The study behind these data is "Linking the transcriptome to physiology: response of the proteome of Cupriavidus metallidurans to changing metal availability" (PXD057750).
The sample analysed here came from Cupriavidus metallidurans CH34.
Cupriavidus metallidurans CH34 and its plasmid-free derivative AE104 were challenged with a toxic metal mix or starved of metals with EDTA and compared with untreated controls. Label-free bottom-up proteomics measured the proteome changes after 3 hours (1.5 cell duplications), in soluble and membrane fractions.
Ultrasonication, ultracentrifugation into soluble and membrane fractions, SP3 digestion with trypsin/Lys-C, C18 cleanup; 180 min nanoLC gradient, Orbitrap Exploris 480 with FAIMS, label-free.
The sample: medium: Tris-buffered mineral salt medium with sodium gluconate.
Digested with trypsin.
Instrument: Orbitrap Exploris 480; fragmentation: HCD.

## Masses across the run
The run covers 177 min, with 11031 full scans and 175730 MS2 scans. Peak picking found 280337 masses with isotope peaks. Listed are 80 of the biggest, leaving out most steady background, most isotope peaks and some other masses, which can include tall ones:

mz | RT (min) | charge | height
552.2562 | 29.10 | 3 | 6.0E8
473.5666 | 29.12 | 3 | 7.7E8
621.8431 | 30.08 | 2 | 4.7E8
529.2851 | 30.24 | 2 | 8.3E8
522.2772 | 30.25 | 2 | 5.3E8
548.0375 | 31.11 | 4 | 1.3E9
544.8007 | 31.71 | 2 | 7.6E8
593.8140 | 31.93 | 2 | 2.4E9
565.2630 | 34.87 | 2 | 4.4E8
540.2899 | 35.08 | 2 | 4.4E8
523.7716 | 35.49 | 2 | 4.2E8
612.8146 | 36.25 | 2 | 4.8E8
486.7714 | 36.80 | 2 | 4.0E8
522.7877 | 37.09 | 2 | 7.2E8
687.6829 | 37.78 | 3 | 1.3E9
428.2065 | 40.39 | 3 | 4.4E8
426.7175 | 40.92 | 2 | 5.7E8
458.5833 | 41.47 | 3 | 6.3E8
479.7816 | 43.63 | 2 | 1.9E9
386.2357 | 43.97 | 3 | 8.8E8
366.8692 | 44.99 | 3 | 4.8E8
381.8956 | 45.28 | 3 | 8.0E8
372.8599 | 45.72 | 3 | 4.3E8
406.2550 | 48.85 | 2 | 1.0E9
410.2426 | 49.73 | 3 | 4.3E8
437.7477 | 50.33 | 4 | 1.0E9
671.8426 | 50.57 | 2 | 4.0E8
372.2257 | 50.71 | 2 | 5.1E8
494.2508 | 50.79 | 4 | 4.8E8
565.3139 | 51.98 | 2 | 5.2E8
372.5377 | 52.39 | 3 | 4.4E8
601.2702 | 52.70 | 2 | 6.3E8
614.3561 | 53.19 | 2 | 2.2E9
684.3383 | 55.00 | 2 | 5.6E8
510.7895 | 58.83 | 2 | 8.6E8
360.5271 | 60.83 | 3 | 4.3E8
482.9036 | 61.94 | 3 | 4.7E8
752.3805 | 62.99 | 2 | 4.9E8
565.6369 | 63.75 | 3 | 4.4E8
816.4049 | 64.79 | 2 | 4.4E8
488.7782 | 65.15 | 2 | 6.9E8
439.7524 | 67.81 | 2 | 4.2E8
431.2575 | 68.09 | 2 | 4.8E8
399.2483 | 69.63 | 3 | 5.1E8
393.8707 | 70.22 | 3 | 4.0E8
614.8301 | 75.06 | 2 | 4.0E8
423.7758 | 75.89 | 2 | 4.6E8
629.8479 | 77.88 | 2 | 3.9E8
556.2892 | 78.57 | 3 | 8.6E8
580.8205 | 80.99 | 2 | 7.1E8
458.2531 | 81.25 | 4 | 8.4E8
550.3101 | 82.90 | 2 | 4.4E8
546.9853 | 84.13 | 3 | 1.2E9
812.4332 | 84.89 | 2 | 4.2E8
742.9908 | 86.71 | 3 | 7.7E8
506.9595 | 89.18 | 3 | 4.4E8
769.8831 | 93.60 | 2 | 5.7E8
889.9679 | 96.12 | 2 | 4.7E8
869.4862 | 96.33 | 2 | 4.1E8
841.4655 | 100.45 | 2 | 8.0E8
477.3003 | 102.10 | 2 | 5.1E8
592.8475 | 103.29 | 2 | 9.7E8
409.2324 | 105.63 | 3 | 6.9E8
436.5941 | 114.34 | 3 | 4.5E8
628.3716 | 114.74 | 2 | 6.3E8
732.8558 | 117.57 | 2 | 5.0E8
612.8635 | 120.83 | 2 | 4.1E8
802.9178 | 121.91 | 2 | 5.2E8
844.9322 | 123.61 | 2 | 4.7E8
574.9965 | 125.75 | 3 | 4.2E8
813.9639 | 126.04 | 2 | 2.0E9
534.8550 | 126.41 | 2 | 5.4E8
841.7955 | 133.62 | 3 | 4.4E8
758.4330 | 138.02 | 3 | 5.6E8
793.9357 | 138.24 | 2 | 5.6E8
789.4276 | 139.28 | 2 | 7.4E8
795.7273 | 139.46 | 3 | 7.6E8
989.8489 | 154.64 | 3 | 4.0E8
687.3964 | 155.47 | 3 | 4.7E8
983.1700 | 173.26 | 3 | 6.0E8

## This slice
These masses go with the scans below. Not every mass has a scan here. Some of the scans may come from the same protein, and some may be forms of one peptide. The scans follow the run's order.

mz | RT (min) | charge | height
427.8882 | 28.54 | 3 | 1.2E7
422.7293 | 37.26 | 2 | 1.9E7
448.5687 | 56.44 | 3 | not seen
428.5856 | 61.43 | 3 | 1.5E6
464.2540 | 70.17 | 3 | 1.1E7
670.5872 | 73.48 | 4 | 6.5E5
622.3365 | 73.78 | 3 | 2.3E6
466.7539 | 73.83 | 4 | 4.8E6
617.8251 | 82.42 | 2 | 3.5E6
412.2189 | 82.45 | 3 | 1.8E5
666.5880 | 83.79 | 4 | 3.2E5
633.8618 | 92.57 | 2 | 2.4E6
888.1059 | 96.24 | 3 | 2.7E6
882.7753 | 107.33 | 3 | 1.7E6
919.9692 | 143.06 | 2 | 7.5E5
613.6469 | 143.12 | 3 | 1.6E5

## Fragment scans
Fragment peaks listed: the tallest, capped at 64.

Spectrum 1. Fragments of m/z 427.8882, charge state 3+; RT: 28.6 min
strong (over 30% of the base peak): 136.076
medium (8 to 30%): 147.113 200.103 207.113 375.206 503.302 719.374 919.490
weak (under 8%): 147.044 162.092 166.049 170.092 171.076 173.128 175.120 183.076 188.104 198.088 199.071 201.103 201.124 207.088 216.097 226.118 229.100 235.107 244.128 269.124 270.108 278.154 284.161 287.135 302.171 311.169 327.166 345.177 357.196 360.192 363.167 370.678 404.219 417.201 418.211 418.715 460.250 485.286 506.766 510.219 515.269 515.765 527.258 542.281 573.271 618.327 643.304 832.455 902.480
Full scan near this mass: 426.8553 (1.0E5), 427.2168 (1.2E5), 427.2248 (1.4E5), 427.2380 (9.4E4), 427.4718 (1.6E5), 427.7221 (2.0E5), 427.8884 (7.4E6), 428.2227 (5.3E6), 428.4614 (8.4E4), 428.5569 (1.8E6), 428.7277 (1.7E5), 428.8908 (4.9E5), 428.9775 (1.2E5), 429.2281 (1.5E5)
Labelled peaks: 147.113 [y1] | 278.154 [y2] | 375.206 [y3] | 188.104 [y3++] | 503.302 [y4] | 618.327 [y5] | 719.374 [y6] | 360.192 [y6++] | 832.455 [y7] | 919.490 [y8] | 460.250 [y8++] | 235.107 [b2] | 363.167 [b3] | 357.196 [y3-H2O] | 515.269 [y9-H2O++] | 515.765 [y9-NH3++] | 207.113 [a2] | 173.128 [int(SL-CO)] | 198.088 [int(QS-H2O)] | 200.103 [int(AQ)] | 201.103 [int(PM-CO)] | 201.124 [int(SL)] | 216.097 [int(QS)] | 229.100 [int(PM)] | 244.128 [int(DK)] | 269.124 [int(AQS-H2O)] | 284.161 [int(SLT-H2O)] | 287.135 [int(AQS)] | 302.171 [int(SLT)] | 327.166 [int(TDK-H2O)] | 345.177 [int(TDK)] | 417.201 [int(SLTD)] | 136.076 [immonium Y]
ID: YAQSLTDKPMK [confident]
From: 5-methyltetrahydropteroyltriglutamate--homocysteine methyltransferase (metE, Q1LEK0)

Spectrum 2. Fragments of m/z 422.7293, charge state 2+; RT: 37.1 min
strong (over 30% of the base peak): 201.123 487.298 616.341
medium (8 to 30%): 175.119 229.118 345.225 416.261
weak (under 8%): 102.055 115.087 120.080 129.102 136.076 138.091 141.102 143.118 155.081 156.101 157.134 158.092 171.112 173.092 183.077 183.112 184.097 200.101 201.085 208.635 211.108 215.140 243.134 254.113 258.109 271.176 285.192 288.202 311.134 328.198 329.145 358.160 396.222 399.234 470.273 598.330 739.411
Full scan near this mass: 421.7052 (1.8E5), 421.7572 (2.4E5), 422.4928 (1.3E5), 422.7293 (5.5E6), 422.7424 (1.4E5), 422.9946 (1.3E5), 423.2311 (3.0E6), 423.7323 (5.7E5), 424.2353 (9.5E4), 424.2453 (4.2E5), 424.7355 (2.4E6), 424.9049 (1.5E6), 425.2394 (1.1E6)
Labelled peaks: 175.119 [y1] | 288.202 [y2] | 345.225 [y3] | 416.261 [y4] | 208.635 [y4++] | 487.298 [y5] | 616.341 [y6] | 229.118 [b2] | 358.160 [b3] | 158.092 [y1-NH3] | 271.176 [y2-NH3] | 328.198 [y3-NH3] | 399.234 [y4-NH3] | 470.273 [y5-NH3] | 598.330 [y6-H2O] | 211.108 [b2-H2O] | 201.123 [a2] | 143.118 [int(GI-CO)] | 171.112 [int(GI)] | 173.092 [int(EA-CO)] | 183.077 [int(EA-H2O)] | 200.101 [int(AAG)] | 201.085 [int(EA)] | 215.140 [int(LE-CO)] | 243.134 [int(LE)] | 329.145 [int(EAAG)] | 102.055 [immonium E]
ID: DLEAAGIR [confident]
From: 5-methyltetrahydropteroyltriglutamate--homocysteine methyltransferase (metE, Q1LEK0)

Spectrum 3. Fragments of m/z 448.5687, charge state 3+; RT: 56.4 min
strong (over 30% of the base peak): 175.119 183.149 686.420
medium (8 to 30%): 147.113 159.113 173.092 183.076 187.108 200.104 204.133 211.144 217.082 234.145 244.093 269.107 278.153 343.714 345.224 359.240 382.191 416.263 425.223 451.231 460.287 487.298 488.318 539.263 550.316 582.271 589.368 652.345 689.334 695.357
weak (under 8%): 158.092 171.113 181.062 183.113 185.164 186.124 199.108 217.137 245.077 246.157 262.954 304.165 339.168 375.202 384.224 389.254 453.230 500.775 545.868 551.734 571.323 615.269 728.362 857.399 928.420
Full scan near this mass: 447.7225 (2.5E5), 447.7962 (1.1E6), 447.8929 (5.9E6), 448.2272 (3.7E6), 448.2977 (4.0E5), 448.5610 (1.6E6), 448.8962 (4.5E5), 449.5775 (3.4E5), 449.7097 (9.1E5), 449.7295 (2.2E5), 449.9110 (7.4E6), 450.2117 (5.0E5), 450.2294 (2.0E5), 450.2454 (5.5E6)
Against scan 2, this peptide measures about 499.24 Da heavier. Recurring here: scan 2's y1, y3, y4 and y5. Shifted by that mass: scan 2's b2 to 728.362 (b6 here), b3 to 857.399 (b7 here).
Labelled peaks: 175.119 [y1] | 345.224 [y3] | 416.263 [y4] | 487.298 [y5] | 500.775 [y9++] | 550.316 [y10++] | 245.077 [b2] | 615.269 [b5] | 728.362 [b6] | 857.399 [b7] | 158.092 [y1-NH3] | 217.082 [a2] | 200.104 [int(AAG)]
ID: DEVRDLEAAGIR [confident]
From: 5-methyltetrahydropteroyltriglutamate--homocysteine methyltransferase (metE, Q1LEK0)

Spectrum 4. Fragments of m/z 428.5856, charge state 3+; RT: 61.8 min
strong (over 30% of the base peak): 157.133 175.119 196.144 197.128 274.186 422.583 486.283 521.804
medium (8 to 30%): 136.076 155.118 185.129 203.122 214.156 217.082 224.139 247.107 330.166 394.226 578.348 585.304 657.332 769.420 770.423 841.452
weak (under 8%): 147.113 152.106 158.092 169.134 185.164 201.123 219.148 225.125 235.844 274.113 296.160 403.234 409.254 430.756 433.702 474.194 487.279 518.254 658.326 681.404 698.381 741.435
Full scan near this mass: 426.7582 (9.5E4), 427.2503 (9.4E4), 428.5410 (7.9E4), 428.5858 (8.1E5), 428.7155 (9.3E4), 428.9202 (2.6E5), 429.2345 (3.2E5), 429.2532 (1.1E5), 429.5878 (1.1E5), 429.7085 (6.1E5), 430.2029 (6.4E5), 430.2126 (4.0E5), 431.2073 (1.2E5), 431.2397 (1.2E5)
Labelled peaks: 175.119 [y1] | 274.186 [y2] | 403.234 [y3] | 518.254 [y4] | 394.226 [y6++] | 486.283 [y8++] | 521.804 [y9++] | 578.348 [y10++] | 158.092 [y1-NH3] | 657.332 [y5-NH3] | 769.420 [y6-H2O] | 770.423 [y6-NH3] | 841.452 [y7-NH3] | 224.139 [b2-H2O] | 225.125 [b2-NH3] | 296.160 [b3-NH3] | 214.156 [a2] | 422.583 [precursor-H2O+++] | 157.133 [int(LA-CO)] | 185.129 [int(LA)]
ID: QLALAIRDEVR [confident]
From: 5-methyltetrahydropteroyltriglutamate--homocysteine methyltransferase (metE, Q1LEK0)

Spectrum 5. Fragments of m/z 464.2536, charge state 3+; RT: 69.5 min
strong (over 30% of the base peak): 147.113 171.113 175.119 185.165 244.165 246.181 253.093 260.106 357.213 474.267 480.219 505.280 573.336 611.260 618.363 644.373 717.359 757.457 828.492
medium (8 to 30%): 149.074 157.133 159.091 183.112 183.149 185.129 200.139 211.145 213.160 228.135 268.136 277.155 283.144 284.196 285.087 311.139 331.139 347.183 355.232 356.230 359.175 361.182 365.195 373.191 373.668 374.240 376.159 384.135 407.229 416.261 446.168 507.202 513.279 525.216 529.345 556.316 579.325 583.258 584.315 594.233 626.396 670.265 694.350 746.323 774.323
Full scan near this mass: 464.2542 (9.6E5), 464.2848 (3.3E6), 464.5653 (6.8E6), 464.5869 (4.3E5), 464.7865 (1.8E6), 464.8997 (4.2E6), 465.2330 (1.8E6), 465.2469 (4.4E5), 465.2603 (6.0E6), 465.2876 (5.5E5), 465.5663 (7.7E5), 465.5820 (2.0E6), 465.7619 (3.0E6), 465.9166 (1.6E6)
Labelled peaks: 175.119 [y1] | 416.261 [y3] | 579.325 [y4] | 694.350 [y5] | 513.279 [b5] | 584.315 [b6] | 556.316 [a6]
ID: RGEIGALDYLQR [probable]
From: 5-methyltetrahydropteroyltriglutamate--homocysteine methyltransferase (metE, Q1LEK0)
Likely interfering peptide: NIHDMYLMQVK [z=3] - 147.113 [y1] | 228.135 [b2] | 246.181 [y2] | 365.195 [b3] | 374.240 [y3] | 480.219 [b4] | 505.280 [y4] | 611.260 [b5] | 618.363 [y5] | 774.323 [b6]

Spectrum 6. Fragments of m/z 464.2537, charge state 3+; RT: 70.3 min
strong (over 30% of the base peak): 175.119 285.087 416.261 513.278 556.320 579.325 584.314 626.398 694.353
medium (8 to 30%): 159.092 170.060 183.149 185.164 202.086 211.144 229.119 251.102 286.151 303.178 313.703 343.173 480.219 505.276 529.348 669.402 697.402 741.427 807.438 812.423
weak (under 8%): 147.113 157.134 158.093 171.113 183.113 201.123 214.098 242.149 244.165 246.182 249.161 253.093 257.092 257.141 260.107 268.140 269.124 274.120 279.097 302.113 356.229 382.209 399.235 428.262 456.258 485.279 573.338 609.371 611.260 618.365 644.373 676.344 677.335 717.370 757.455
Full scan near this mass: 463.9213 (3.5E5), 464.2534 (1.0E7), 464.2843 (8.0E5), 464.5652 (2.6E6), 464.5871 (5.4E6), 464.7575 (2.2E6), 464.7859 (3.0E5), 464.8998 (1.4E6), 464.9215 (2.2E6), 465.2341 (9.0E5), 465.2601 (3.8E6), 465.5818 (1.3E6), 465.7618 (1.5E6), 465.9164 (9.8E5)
Same precursor as scan 5. Recurring here: scan 5's b5, b6, y1, y3, y4 and y5.
Labelled peaks: 175.119 [y1] | 303.178 [y2] | 416.261 [y3] | 579.325 [y4] | 694.353 [y5] | 807.438 [y6] | 343.173 [b3] | 456.258 [b4] | 513.278 [b5] | 257.141 [b5++] | 584.314 [b6] | 697.402 [b7] | 812.423 [b8] | 158.093 [y1-NH3] | 286.151 [y2-NH3] | 399.235 [y3-NH3] | 676.344 [y5-H2O] | 428.262 [a4] | 556.320 [a6] | 669.402 [a7] | 171.113 [int(IG)] | 201.123 [int(LD-CO)] | 229.119 [int(LD)] | 242.149 [int(LQ)] | 251.102 [int(DY-CO)] | 279.097 [int(DY)]
ID: RGEIGALDYLQR [confident]
From: 5-methyltetrahydropteroyltriglutamate--homocysteine methyltransferase (metE, Q1LEK0)

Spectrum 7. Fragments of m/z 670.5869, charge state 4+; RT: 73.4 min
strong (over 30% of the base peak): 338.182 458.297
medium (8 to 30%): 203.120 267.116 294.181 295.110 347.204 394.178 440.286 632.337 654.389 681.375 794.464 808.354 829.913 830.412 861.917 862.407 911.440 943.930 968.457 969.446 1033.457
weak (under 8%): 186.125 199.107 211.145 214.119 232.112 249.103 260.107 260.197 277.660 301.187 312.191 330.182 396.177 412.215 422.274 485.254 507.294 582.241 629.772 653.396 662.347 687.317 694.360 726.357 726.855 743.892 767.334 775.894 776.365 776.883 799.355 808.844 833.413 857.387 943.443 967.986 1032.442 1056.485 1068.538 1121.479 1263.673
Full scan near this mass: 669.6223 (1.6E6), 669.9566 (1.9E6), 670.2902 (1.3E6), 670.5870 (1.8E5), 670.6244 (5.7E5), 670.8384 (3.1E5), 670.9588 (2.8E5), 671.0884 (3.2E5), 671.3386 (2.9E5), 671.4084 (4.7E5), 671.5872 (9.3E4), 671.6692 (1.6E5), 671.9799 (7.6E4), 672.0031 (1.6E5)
Labelled peaks: 347.204 [y3] | 662.347 [y6] | 726.357 [y12++] | 775.894 [y13++] | 833.413 [y14++] | 861.917 [y15++] | 943.443 [y16++] | 260.107 [b2] | 485.254 [b4] | 681.375 [b6] | 794.464 [b7] | 330.182 [y3-NH3] | 1068.538 [y10-CH4SO] | 743.892 [y13-CH4SO++] | 829.913 [y15-CH4SO++] | 911.440 [y16-CH4SO++] | 232.112 [a2] | 726.855 [y12++ isotope] | 830.412 [y15-CH4SO++ isotope]
ID: C(+57.02)VKPPVIYGDVYRPEPM(+15.99)TVDTAR [probable]
From: 5-methyltetrahydropteroyltriglutamate--homocysteine methyltransferase (metE, Q1LEK0)

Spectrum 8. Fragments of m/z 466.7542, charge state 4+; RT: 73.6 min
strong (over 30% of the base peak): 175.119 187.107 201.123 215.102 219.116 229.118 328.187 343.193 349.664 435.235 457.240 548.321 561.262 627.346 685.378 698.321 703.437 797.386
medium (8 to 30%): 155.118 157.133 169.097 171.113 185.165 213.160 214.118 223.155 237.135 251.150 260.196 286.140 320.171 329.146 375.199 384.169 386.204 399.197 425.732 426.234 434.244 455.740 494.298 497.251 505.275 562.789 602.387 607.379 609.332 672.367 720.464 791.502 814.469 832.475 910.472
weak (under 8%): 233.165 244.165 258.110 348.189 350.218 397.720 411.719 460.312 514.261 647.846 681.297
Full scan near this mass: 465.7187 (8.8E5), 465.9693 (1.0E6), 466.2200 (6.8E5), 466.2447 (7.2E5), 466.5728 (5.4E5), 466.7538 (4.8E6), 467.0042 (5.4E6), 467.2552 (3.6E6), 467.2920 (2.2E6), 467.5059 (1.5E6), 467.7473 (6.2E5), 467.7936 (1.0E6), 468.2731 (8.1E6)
Labelled peaks: 175.119 [y1] | 375.199 [y3] | 561.262 [y5] | 698.321 [y6] | 349.664 [y6++] | 797.386 [y7] | 399.197 [y7++] | 910.472 [y8] | 455.740 [y8++] | 505.275 [y9++] | 562.789 [y10++] | 647.846 [y12++] | 386.204 [b3] | 457.240 [b4] | 627.346 [b6] | 681.297 [y6-NH3] | 609.332 [b6-H2O] | 672.367 [b13-NH3++] | 171.113 [int(LG)] | 185.165 [int(VL-CO)] | 187.107 [int(DV-CO)] | 201.123 [int(ID-CO)] | 213.160 [int(VL)] | 215.102 [int(DV)] | 229.118 [int(ID)] | 237.135 [int(VH)] | 258.110 [int(QE)] | 286.140 [int(GID)] | 328.187 [int(IDV)] | 329.146 [int(QEA)] | 350.218 [int(LVH)]
ID: KQEALGIDVLVHGEAER [confident]
From: 5-methyltetrahydropteroyltriglutamate--homocysteine methyltransferase (metE, Q1LEK0)
Likely interfering peptide: AAAILYAIK [z=2] - 214.118 [b3] | 260.196 [y2] | 494.298 [y4] | 607.379 [y5] | 720.464 [y6] | 791.502 [y7]

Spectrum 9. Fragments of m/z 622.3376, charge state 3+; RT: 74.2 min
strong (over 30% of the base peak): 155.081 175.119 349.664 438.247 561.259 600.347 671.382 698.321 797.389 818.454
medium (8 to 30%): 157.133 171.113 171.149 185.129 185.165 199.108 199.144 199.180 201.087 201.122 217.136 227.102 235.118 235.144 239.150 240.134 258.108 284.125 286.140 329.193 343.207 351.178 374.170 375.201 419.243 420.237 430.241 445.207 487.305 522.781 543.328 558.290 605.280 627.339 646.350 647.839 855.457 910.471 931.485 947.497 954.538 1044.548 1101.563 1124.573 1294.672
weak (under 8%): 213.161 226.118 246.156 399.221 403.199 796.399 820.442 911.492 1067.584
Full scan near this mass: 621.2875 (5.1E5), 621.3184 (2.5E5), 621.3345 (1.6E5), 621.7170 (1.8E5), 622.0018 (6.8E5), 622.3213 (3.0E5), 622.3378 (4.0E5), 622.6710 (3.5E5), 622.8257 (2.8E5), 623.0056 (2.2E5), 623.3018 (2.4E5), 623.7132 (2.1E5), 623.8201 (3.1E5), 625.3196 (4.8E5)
Labelled peaks: 175.119 [y1] | 375.201 [y3] | 561.259 [y5] | 698.321 [y6] | 349.664 [y6++] | 797.389 [y7] | 910.471 [y8] | 1124.573 [y10] | 1294.672 [y12] | 647.839 [y12++] | 627.339 [b6] | 855.457 [b8] | 239.150 [b2-H2O] | 240.134 [b2-NH3] | 258.108 [int(GEA)] | 286.140 [int(GID)] | 399.221 [int(LGID)]
ID: KQEALGIDVLVHGEAER via the M+1 peak [confident]
From: 5-methyltetrahydropteroyltriglutamate--homocysteine methyltransferase (metE, Q1LEK0)

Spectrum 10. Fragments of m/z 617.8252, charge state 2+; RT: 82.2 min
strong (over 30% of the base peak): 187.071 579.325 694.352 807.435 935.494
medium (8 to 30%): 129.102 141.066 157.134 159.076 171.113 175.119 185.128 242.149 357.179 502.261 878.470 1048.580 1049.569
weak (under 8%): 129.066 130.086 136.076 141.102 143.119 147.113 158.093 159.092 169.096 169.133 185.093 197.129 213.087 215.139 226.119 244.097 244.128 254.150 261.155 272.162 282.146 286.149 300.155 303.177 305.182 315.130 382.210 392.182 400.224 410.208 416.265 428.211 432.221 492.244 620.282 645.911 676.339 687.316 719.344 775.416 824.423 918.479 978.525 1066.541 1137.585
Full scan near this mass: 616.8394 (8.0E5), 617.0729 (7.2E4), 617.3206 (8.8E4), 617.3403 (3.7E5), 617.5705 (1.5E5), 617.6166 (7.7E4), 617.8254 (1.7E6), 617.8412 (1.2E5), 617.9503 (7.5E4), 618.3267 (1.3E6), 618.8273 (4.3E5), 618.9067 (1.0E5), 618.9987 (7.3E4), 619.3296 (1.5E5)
Against scan 5, the neutral mass is about 156.10 Da lighter. Shared peaks include that scan's y1, y3, y4 and y5. Shifted by that mass: that scan's b5 to 357.179 (b4 here), b6 to 428.211 (b5 here).
Labelled peaks: 175.119 [y1] | 303.177 [y2] | 416.265 [y3] | 579.325 [y4] | 694.352 [y5] | 807.435 [y6] | 878.470 [y7] | 935.494 [y8] | 1048.580 [y9] | 187.071 [b2] | 300.155 [b3] | 357.179 [b4] | 428.211 [b5] | 158.093 [y1-NH3] | 286.149 [y2-NH3] | 676.339 [y5-H2O] | 282.146 [b3-H2O] | 159.076 [a2] | 272.162 [a3] | 129.066 [int(GA)] | 143.119 [int(IG-CO)] | 157.134 [int(AL-CO)] | 171.113 [int(IG)] | 185.128 [int(AL)] | 242.149 [int(LQ)] | 392.182 [int(LDY)] | 136.076 [immonium Y]
ID: GEIGALDYLQR [confident]
From: 5-methyltetrahydropteroyltriglutamate--homocysteine methyltransferase (metE, Q1LEK0)

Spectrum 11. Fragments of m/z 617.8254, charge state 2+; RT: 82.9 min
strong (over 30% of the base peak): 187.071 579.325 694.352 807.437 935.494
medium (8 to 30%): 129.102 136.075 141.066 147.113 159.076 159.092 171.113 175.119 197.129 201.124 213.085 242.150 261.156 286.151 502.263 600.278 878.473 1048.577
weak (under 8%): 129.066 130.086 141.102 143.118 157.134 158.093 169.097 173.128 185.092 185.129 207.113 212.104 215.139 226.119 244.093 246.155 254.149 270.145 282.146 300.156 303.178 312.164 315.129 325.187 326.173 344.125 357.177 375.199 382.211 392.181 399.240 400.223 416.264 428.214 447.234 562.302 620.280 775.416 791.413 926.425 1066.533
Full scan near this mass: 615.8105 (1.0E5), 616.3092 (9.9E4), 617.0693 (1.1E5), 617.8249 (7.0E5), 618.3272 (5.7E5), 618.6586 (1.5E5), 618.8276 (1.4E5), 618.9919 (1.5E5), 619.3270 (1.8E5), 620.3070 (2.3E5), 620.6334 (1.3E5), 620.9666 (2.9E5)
Same precursor as scan 10. Shared peaks include scan 10's y2, y3, y4, y5, y6, y7, y8 and y9.
Labelled peaks: 175.119 [y1] | 303.178 [y2] | 416.264 [y3] | 579.325 [y4] | 694.352 [y5] | 807.437 [y6] | 878.473 [y7] | 935.494 [y8] | 1048.577 [y9] | 187.071 [b2] | 300.156 [b3] | 357.177 [b4] | 428.214 [b5] | 158.093 [y1-NH3] | 286.151 [y2-NH3] | 562.302 [y4-NH3] | 282.146 [b3-H2O] | 159.076 [a2] | 129.066 [int(GA)] | 143.118 [int(IG-CO)] | 157.134 [int(AL-CO)] | 171.113 [int(IG)] | 185.129 [int(AL)] | 242.150 [int(LQ)] | 392.181 [int(LDY)] | 136.075 [immonium Y]
ID: GEIGALDYLQR [confident]
From: 5-methyltetrahydropteroyltriglutamate--homocysteine methyltransferase (metE, Q1LEK0)

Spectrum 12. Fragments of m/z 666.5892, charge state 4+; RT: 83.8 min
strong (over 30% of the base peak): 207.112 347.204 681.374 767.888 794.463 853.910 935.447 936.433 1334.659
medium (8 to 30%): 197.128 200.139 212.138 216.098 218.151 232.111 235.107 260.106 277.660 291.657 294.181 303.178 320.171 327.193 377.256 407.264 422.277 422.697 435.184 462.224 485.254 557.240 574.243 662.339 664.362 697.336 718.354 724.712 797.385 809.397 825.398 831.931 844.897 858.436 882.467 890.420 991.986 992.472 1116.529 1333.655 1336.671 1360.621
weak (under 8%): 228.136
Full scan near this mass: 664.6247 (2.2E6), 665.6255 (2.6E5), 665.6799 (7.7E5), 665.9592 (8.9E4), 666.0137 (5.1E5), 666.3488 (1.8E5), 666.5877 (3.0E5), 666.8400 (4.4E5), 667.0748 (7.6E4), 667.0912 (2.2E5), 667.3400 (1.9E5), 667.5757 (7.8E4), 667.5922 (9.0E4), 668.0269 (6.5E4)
Against scan 7, the neutral mass is about 15.99 Da lighter. Recurring here: scan 7's b2, b4, b6, b7, y3 and y6. Shifted by that mass, divided by the ion's charge: scan 7's y12++ to 718.354, y13++ to 767.888, y15++ to 853.910, y16++ to 935.447.
Labelled peaks: 347.204 [y3] | 462.224 [y4] | 662.339 [y6] | 1116.529 [y10] | 718.354 [y12++] | 767.888 [y13++] | 825.398 [y14++] | 853.910 [y15++] | 935.447 [y16++] | 991.986 [y17++] | 260.106 [b2] | 485.254 [b4] | 291.657 [b5++] | 681.374 [b6] | 794.463 [b7] | 844.897 [y15-H2O++] | 232.111 [a2] | 197.128 [int(PV)] | 294.181 [int(PPV)] | 320.171 [int(YR)] | 407.264 [int(PPVI)] | 422.277 [int(VKPP)] | 435.184 [int(YGDV)]
ID: C(+57.02)VKPPVIYGDVYRPEPMTVDTAR [confident]
From: 5-methyltetrahydropteroyltriglutamate--homocysteine methyltransferase (metE, Q1LEK0)

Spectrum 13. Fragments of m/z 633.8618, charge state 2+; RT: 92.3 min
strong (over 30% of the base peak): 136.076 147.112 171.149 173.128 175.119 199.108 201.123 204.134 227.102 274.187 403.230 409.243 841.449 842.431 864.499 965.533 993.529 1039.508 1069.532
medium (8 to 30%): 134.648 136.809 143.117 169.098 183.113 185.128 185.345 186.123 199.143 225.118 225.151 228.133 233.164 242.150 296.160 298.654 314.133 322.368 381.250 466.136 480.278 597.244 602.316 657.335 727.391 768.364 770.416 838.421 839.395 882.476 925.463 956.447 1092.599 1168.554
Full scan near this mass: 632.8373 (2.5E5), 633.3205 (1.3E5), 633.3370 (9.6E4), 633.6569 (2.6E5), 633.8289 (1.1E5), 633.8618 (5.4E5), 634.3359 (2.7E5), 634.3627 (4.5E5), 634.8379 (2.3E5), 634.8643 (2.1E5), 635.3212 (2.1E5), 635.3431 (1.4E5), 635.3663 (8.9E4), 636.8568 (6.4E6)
Against scan 4, this peptide measures about 17.03 Da lighter. The peaks in common include scan 4's y1, y2 and y3.
Labelled peaks: 175.119 [y1] | 274.187 [y2] | 403.230 [y3] | 296.160 [b3] | 409.243 [b4] | 480.278 [b5] | 864.499 [b8] | 993.529 [b9] | 1092.599 [b10] | 657.335 [y5-NH3] | 770.416 [y6-NH3] | 841.449 [y7-NH3] | 381.250 [a4] | 965.533 [a9]
ID: (-17.03)-QLALAIRDEVR [confident]
From: 5-methyltetrahydropteroyltriglutamate--homocysteine methyltransferase (metE, Q1LEK0)

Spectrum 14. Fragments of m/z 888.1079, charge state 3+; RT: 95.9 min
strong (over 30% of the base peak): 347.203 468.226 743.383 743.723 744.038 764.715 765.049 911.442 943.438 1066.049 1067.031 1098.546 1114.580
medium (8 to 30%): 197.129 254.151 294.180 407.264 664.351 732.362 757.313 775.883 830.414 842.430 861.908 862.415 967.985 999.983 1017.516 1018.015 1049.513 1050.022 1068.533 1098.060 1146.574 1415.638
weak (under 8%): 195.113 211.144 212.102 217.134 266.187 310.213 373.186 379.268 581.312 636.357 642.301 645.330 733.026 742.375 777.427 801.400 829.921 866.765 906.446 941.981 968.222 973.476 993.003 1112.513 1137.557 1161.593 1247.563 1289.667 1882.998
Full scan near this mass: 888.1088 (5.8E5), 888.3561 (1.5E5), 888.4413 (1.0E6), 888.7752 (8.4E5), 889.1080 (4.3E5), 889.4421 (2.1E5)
Labelled peaks: 347.203 [y3] | 775.883 [y13++] | 861.908 [y15++] | 943.438 [y16++] | 999.983 [y17++] | 1049.513 [y18++] | 1146.574 [y20++] | 764.715 [y20+++] | 468.226 [b4] | 664.351 [b6] | 777.427 [b7] | 842.430 [y8-CH4SO] | 1068.533 [y10-CH4SO] | 911.442 [y16-CH4SO++] | 967.985 [y17-CH4SO++] | 1017.516 [y18-CH4SO++] | 1137.557 [y20-H2O++] | 636.357 [a6] | 866.765 [precursor-CH4SO+++] | 294.180 [int(PPV)] | 310.213 [int(PVI)] | 407.264 [int(PPVI)] | 765.049 [y20+++ isotope] | 862.415 [y15++ isotope] | 1018.015 [y18-CH4SO++ isotope] | 1050.022 [y18++ isotope]
ID: C(+39.99)VKPPVIYGDVYRPEPM(+15.99)TVDTAR [unlikely]
From: 5-methyltetrahydropteroyltriglutamate--homocysteine methyltransferase (metE, Q1LEK0), if the peptide is right

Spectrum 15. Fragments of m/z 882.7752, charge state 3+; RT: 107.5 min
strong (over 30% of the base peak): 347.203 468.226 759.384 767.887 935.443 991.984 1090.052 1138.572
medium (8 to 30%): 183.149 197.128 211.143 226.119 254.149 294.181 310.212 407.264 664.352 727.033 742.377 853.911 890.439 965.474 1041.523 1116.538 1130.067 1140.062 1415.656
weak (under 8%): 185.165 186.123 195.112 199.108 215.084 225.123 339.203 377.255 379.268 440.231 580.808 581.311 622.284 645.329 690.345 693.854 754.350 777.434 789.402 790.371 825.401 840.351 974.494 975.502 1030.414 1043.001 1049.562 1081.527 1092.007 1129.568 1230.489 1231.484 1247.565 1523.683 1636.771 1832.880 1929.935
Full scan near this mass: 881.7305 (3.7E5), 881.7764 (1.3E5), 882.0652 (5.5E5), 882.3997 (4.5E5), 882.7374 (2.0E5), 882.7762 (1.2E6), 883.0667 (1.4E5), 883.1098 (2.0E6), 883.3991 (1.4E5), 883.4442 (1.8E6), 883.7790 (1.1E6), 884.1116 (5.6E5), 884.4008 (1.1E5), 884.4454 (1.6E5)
Against scan 12, the neutral mass is about 17.02 Da lighter. Shared peaks include scan 12's y3, y10, y13++, y14++, y15++, y16++ and y17++. Shifted by that mass: scan 12's b4 to 468.226, b6 to 664.352, b7 to 777.434.
Labelled peaks: 347.203 [y3] | 890.439 [y8] | 1116.538 [y10] | 767.887 [y13++] | 825.401 [y14++] | 853.911 [y15++] | 935.443 [y16++] | 991.984 [y17++] | 1041.523 [y18++] | 1090.052 [y19++] | 1138.572 [y20++] | 759.384 [y20+++] | 468.226 [b4] | 664.352 [b6] | 777.434 [b7] | 1081.527 [y19-NH3++] | 1129.568 [y20-H2O++] | 1130.067 [y20-NH3++] | 215.084 [a2] | 440.231 [a4] | 195.112 [int(PP)] | 197.128 [int(PV)] | 294.181 [int(PPV)] | 310.212 [int(PVI)] | 407.264 [int(PPVI)] | 645.329 [int(PVIYGD)]
ID: C(+39.99)VKPPVIYGDVYRPEPMTVDTAR [likely]
From: 5-methyltetrahydropteroyltriglutamate--homocysteine methyltransferase (metE, Q1LEK0), if the peptide is right

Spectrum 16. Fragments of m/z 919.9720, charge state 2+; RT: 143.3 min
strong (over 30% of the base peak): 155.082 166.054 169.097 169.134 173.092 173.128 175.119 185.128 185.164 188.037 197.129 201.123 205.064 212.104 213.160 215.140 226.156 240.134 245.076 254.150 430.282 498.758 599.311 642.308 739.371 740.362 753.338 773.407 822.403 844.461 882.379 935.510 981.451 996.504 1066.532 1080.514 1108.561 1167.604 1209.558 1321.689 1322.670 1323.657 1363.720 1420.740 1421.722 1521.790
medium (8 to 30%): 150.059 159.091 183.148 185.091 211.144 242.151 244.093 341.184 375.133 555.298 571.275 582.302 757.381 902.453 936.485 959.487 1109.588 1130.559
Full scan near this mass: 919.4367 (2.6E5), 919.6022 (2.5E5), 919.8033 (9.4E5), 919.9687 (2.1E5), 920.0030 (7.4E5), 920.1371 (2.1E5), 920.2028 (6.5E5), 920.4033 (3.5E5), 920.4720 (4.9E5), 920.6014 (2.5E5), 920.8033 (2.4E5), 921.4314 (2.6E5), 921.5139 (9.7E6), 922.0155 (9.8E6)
Labelled peaks: 175.119 [y1] | 935.510 [y7] | 1167.604 [y9] | 1363.720 [y11] | 1420.740 [y12] | 1521.790 [y13] | 205.064 [b2] | 254.150 [b3-CH4SO] | 159.091 [immonium W]
ID: GM(+15.99)LTGPVTMLQWSFVR [confident]
From: 5-methyltetrahydropteroyltriglutamate--homocysteine methyltransferase (metE, Q1LEK0)

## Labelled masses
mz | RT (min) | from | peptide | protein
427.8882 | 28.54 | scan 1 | YAQSLTDKPMK | metE
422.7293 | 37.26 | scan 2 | DLEAAGIR | metE
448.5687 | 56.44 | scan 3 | DEVRDLEAAGIR | metE
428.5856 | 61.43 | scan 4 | QLALAIRDEVR | metE
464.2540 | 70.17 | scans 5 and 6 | RGEIGALDYLQR | metE
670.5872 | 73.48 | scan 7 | C(+57.02)VKPPVIYGDVYRPEPM(+15.99)TVDTAR | metE
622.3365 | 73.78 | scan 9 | KQEALGIDVLVHGEAER via the M+1 peak | metE
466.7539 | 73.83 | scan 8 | KQEALGIDVLVHGEAER | metE
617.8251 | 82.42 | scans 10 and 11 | GEIGALDYLQR | metE
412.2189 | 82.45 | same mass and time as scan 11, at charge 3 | GEIGALDYLQR | metE
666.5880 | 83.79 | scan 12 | C(+57.02)VKPPVIYGDVYRPEPMTVDTAR | metE
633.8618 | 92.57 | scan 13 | (-17.03)-QLALAIRDEVR | metE
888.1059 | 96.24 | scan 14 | C(+39.99)VKPPVIYGDVYRPEPM(+15.99)TVDTAR (only a guess) | metE, if the peptide is right
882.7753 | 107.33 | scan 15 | C(+39.99)VKPPVIYGDVYRPEPMTVDTAR (uncertain) | metE, if the peptide is right
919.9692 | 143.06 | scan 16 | GM(+15.99)LTGPVTMLQWSFVR | metE
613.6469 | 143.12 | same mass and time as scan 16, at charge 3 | GM(+15.99)LTGPVTMLQWSFVR | metE

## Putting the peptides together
- Scans 1, 2, 3, 4, 5, 6, 7, 8, 9, 10, 11, 12, 13 and 16: 9 peptides of 5-methyltetrahydropteroyltriglutamate--homocysteine methyltransferase (metE, Q1LEK0). These scans cover residues 456-467, 478-494, 523-572 and 583-601 of its 803 residues. Scans 14 and 15 may belong here too.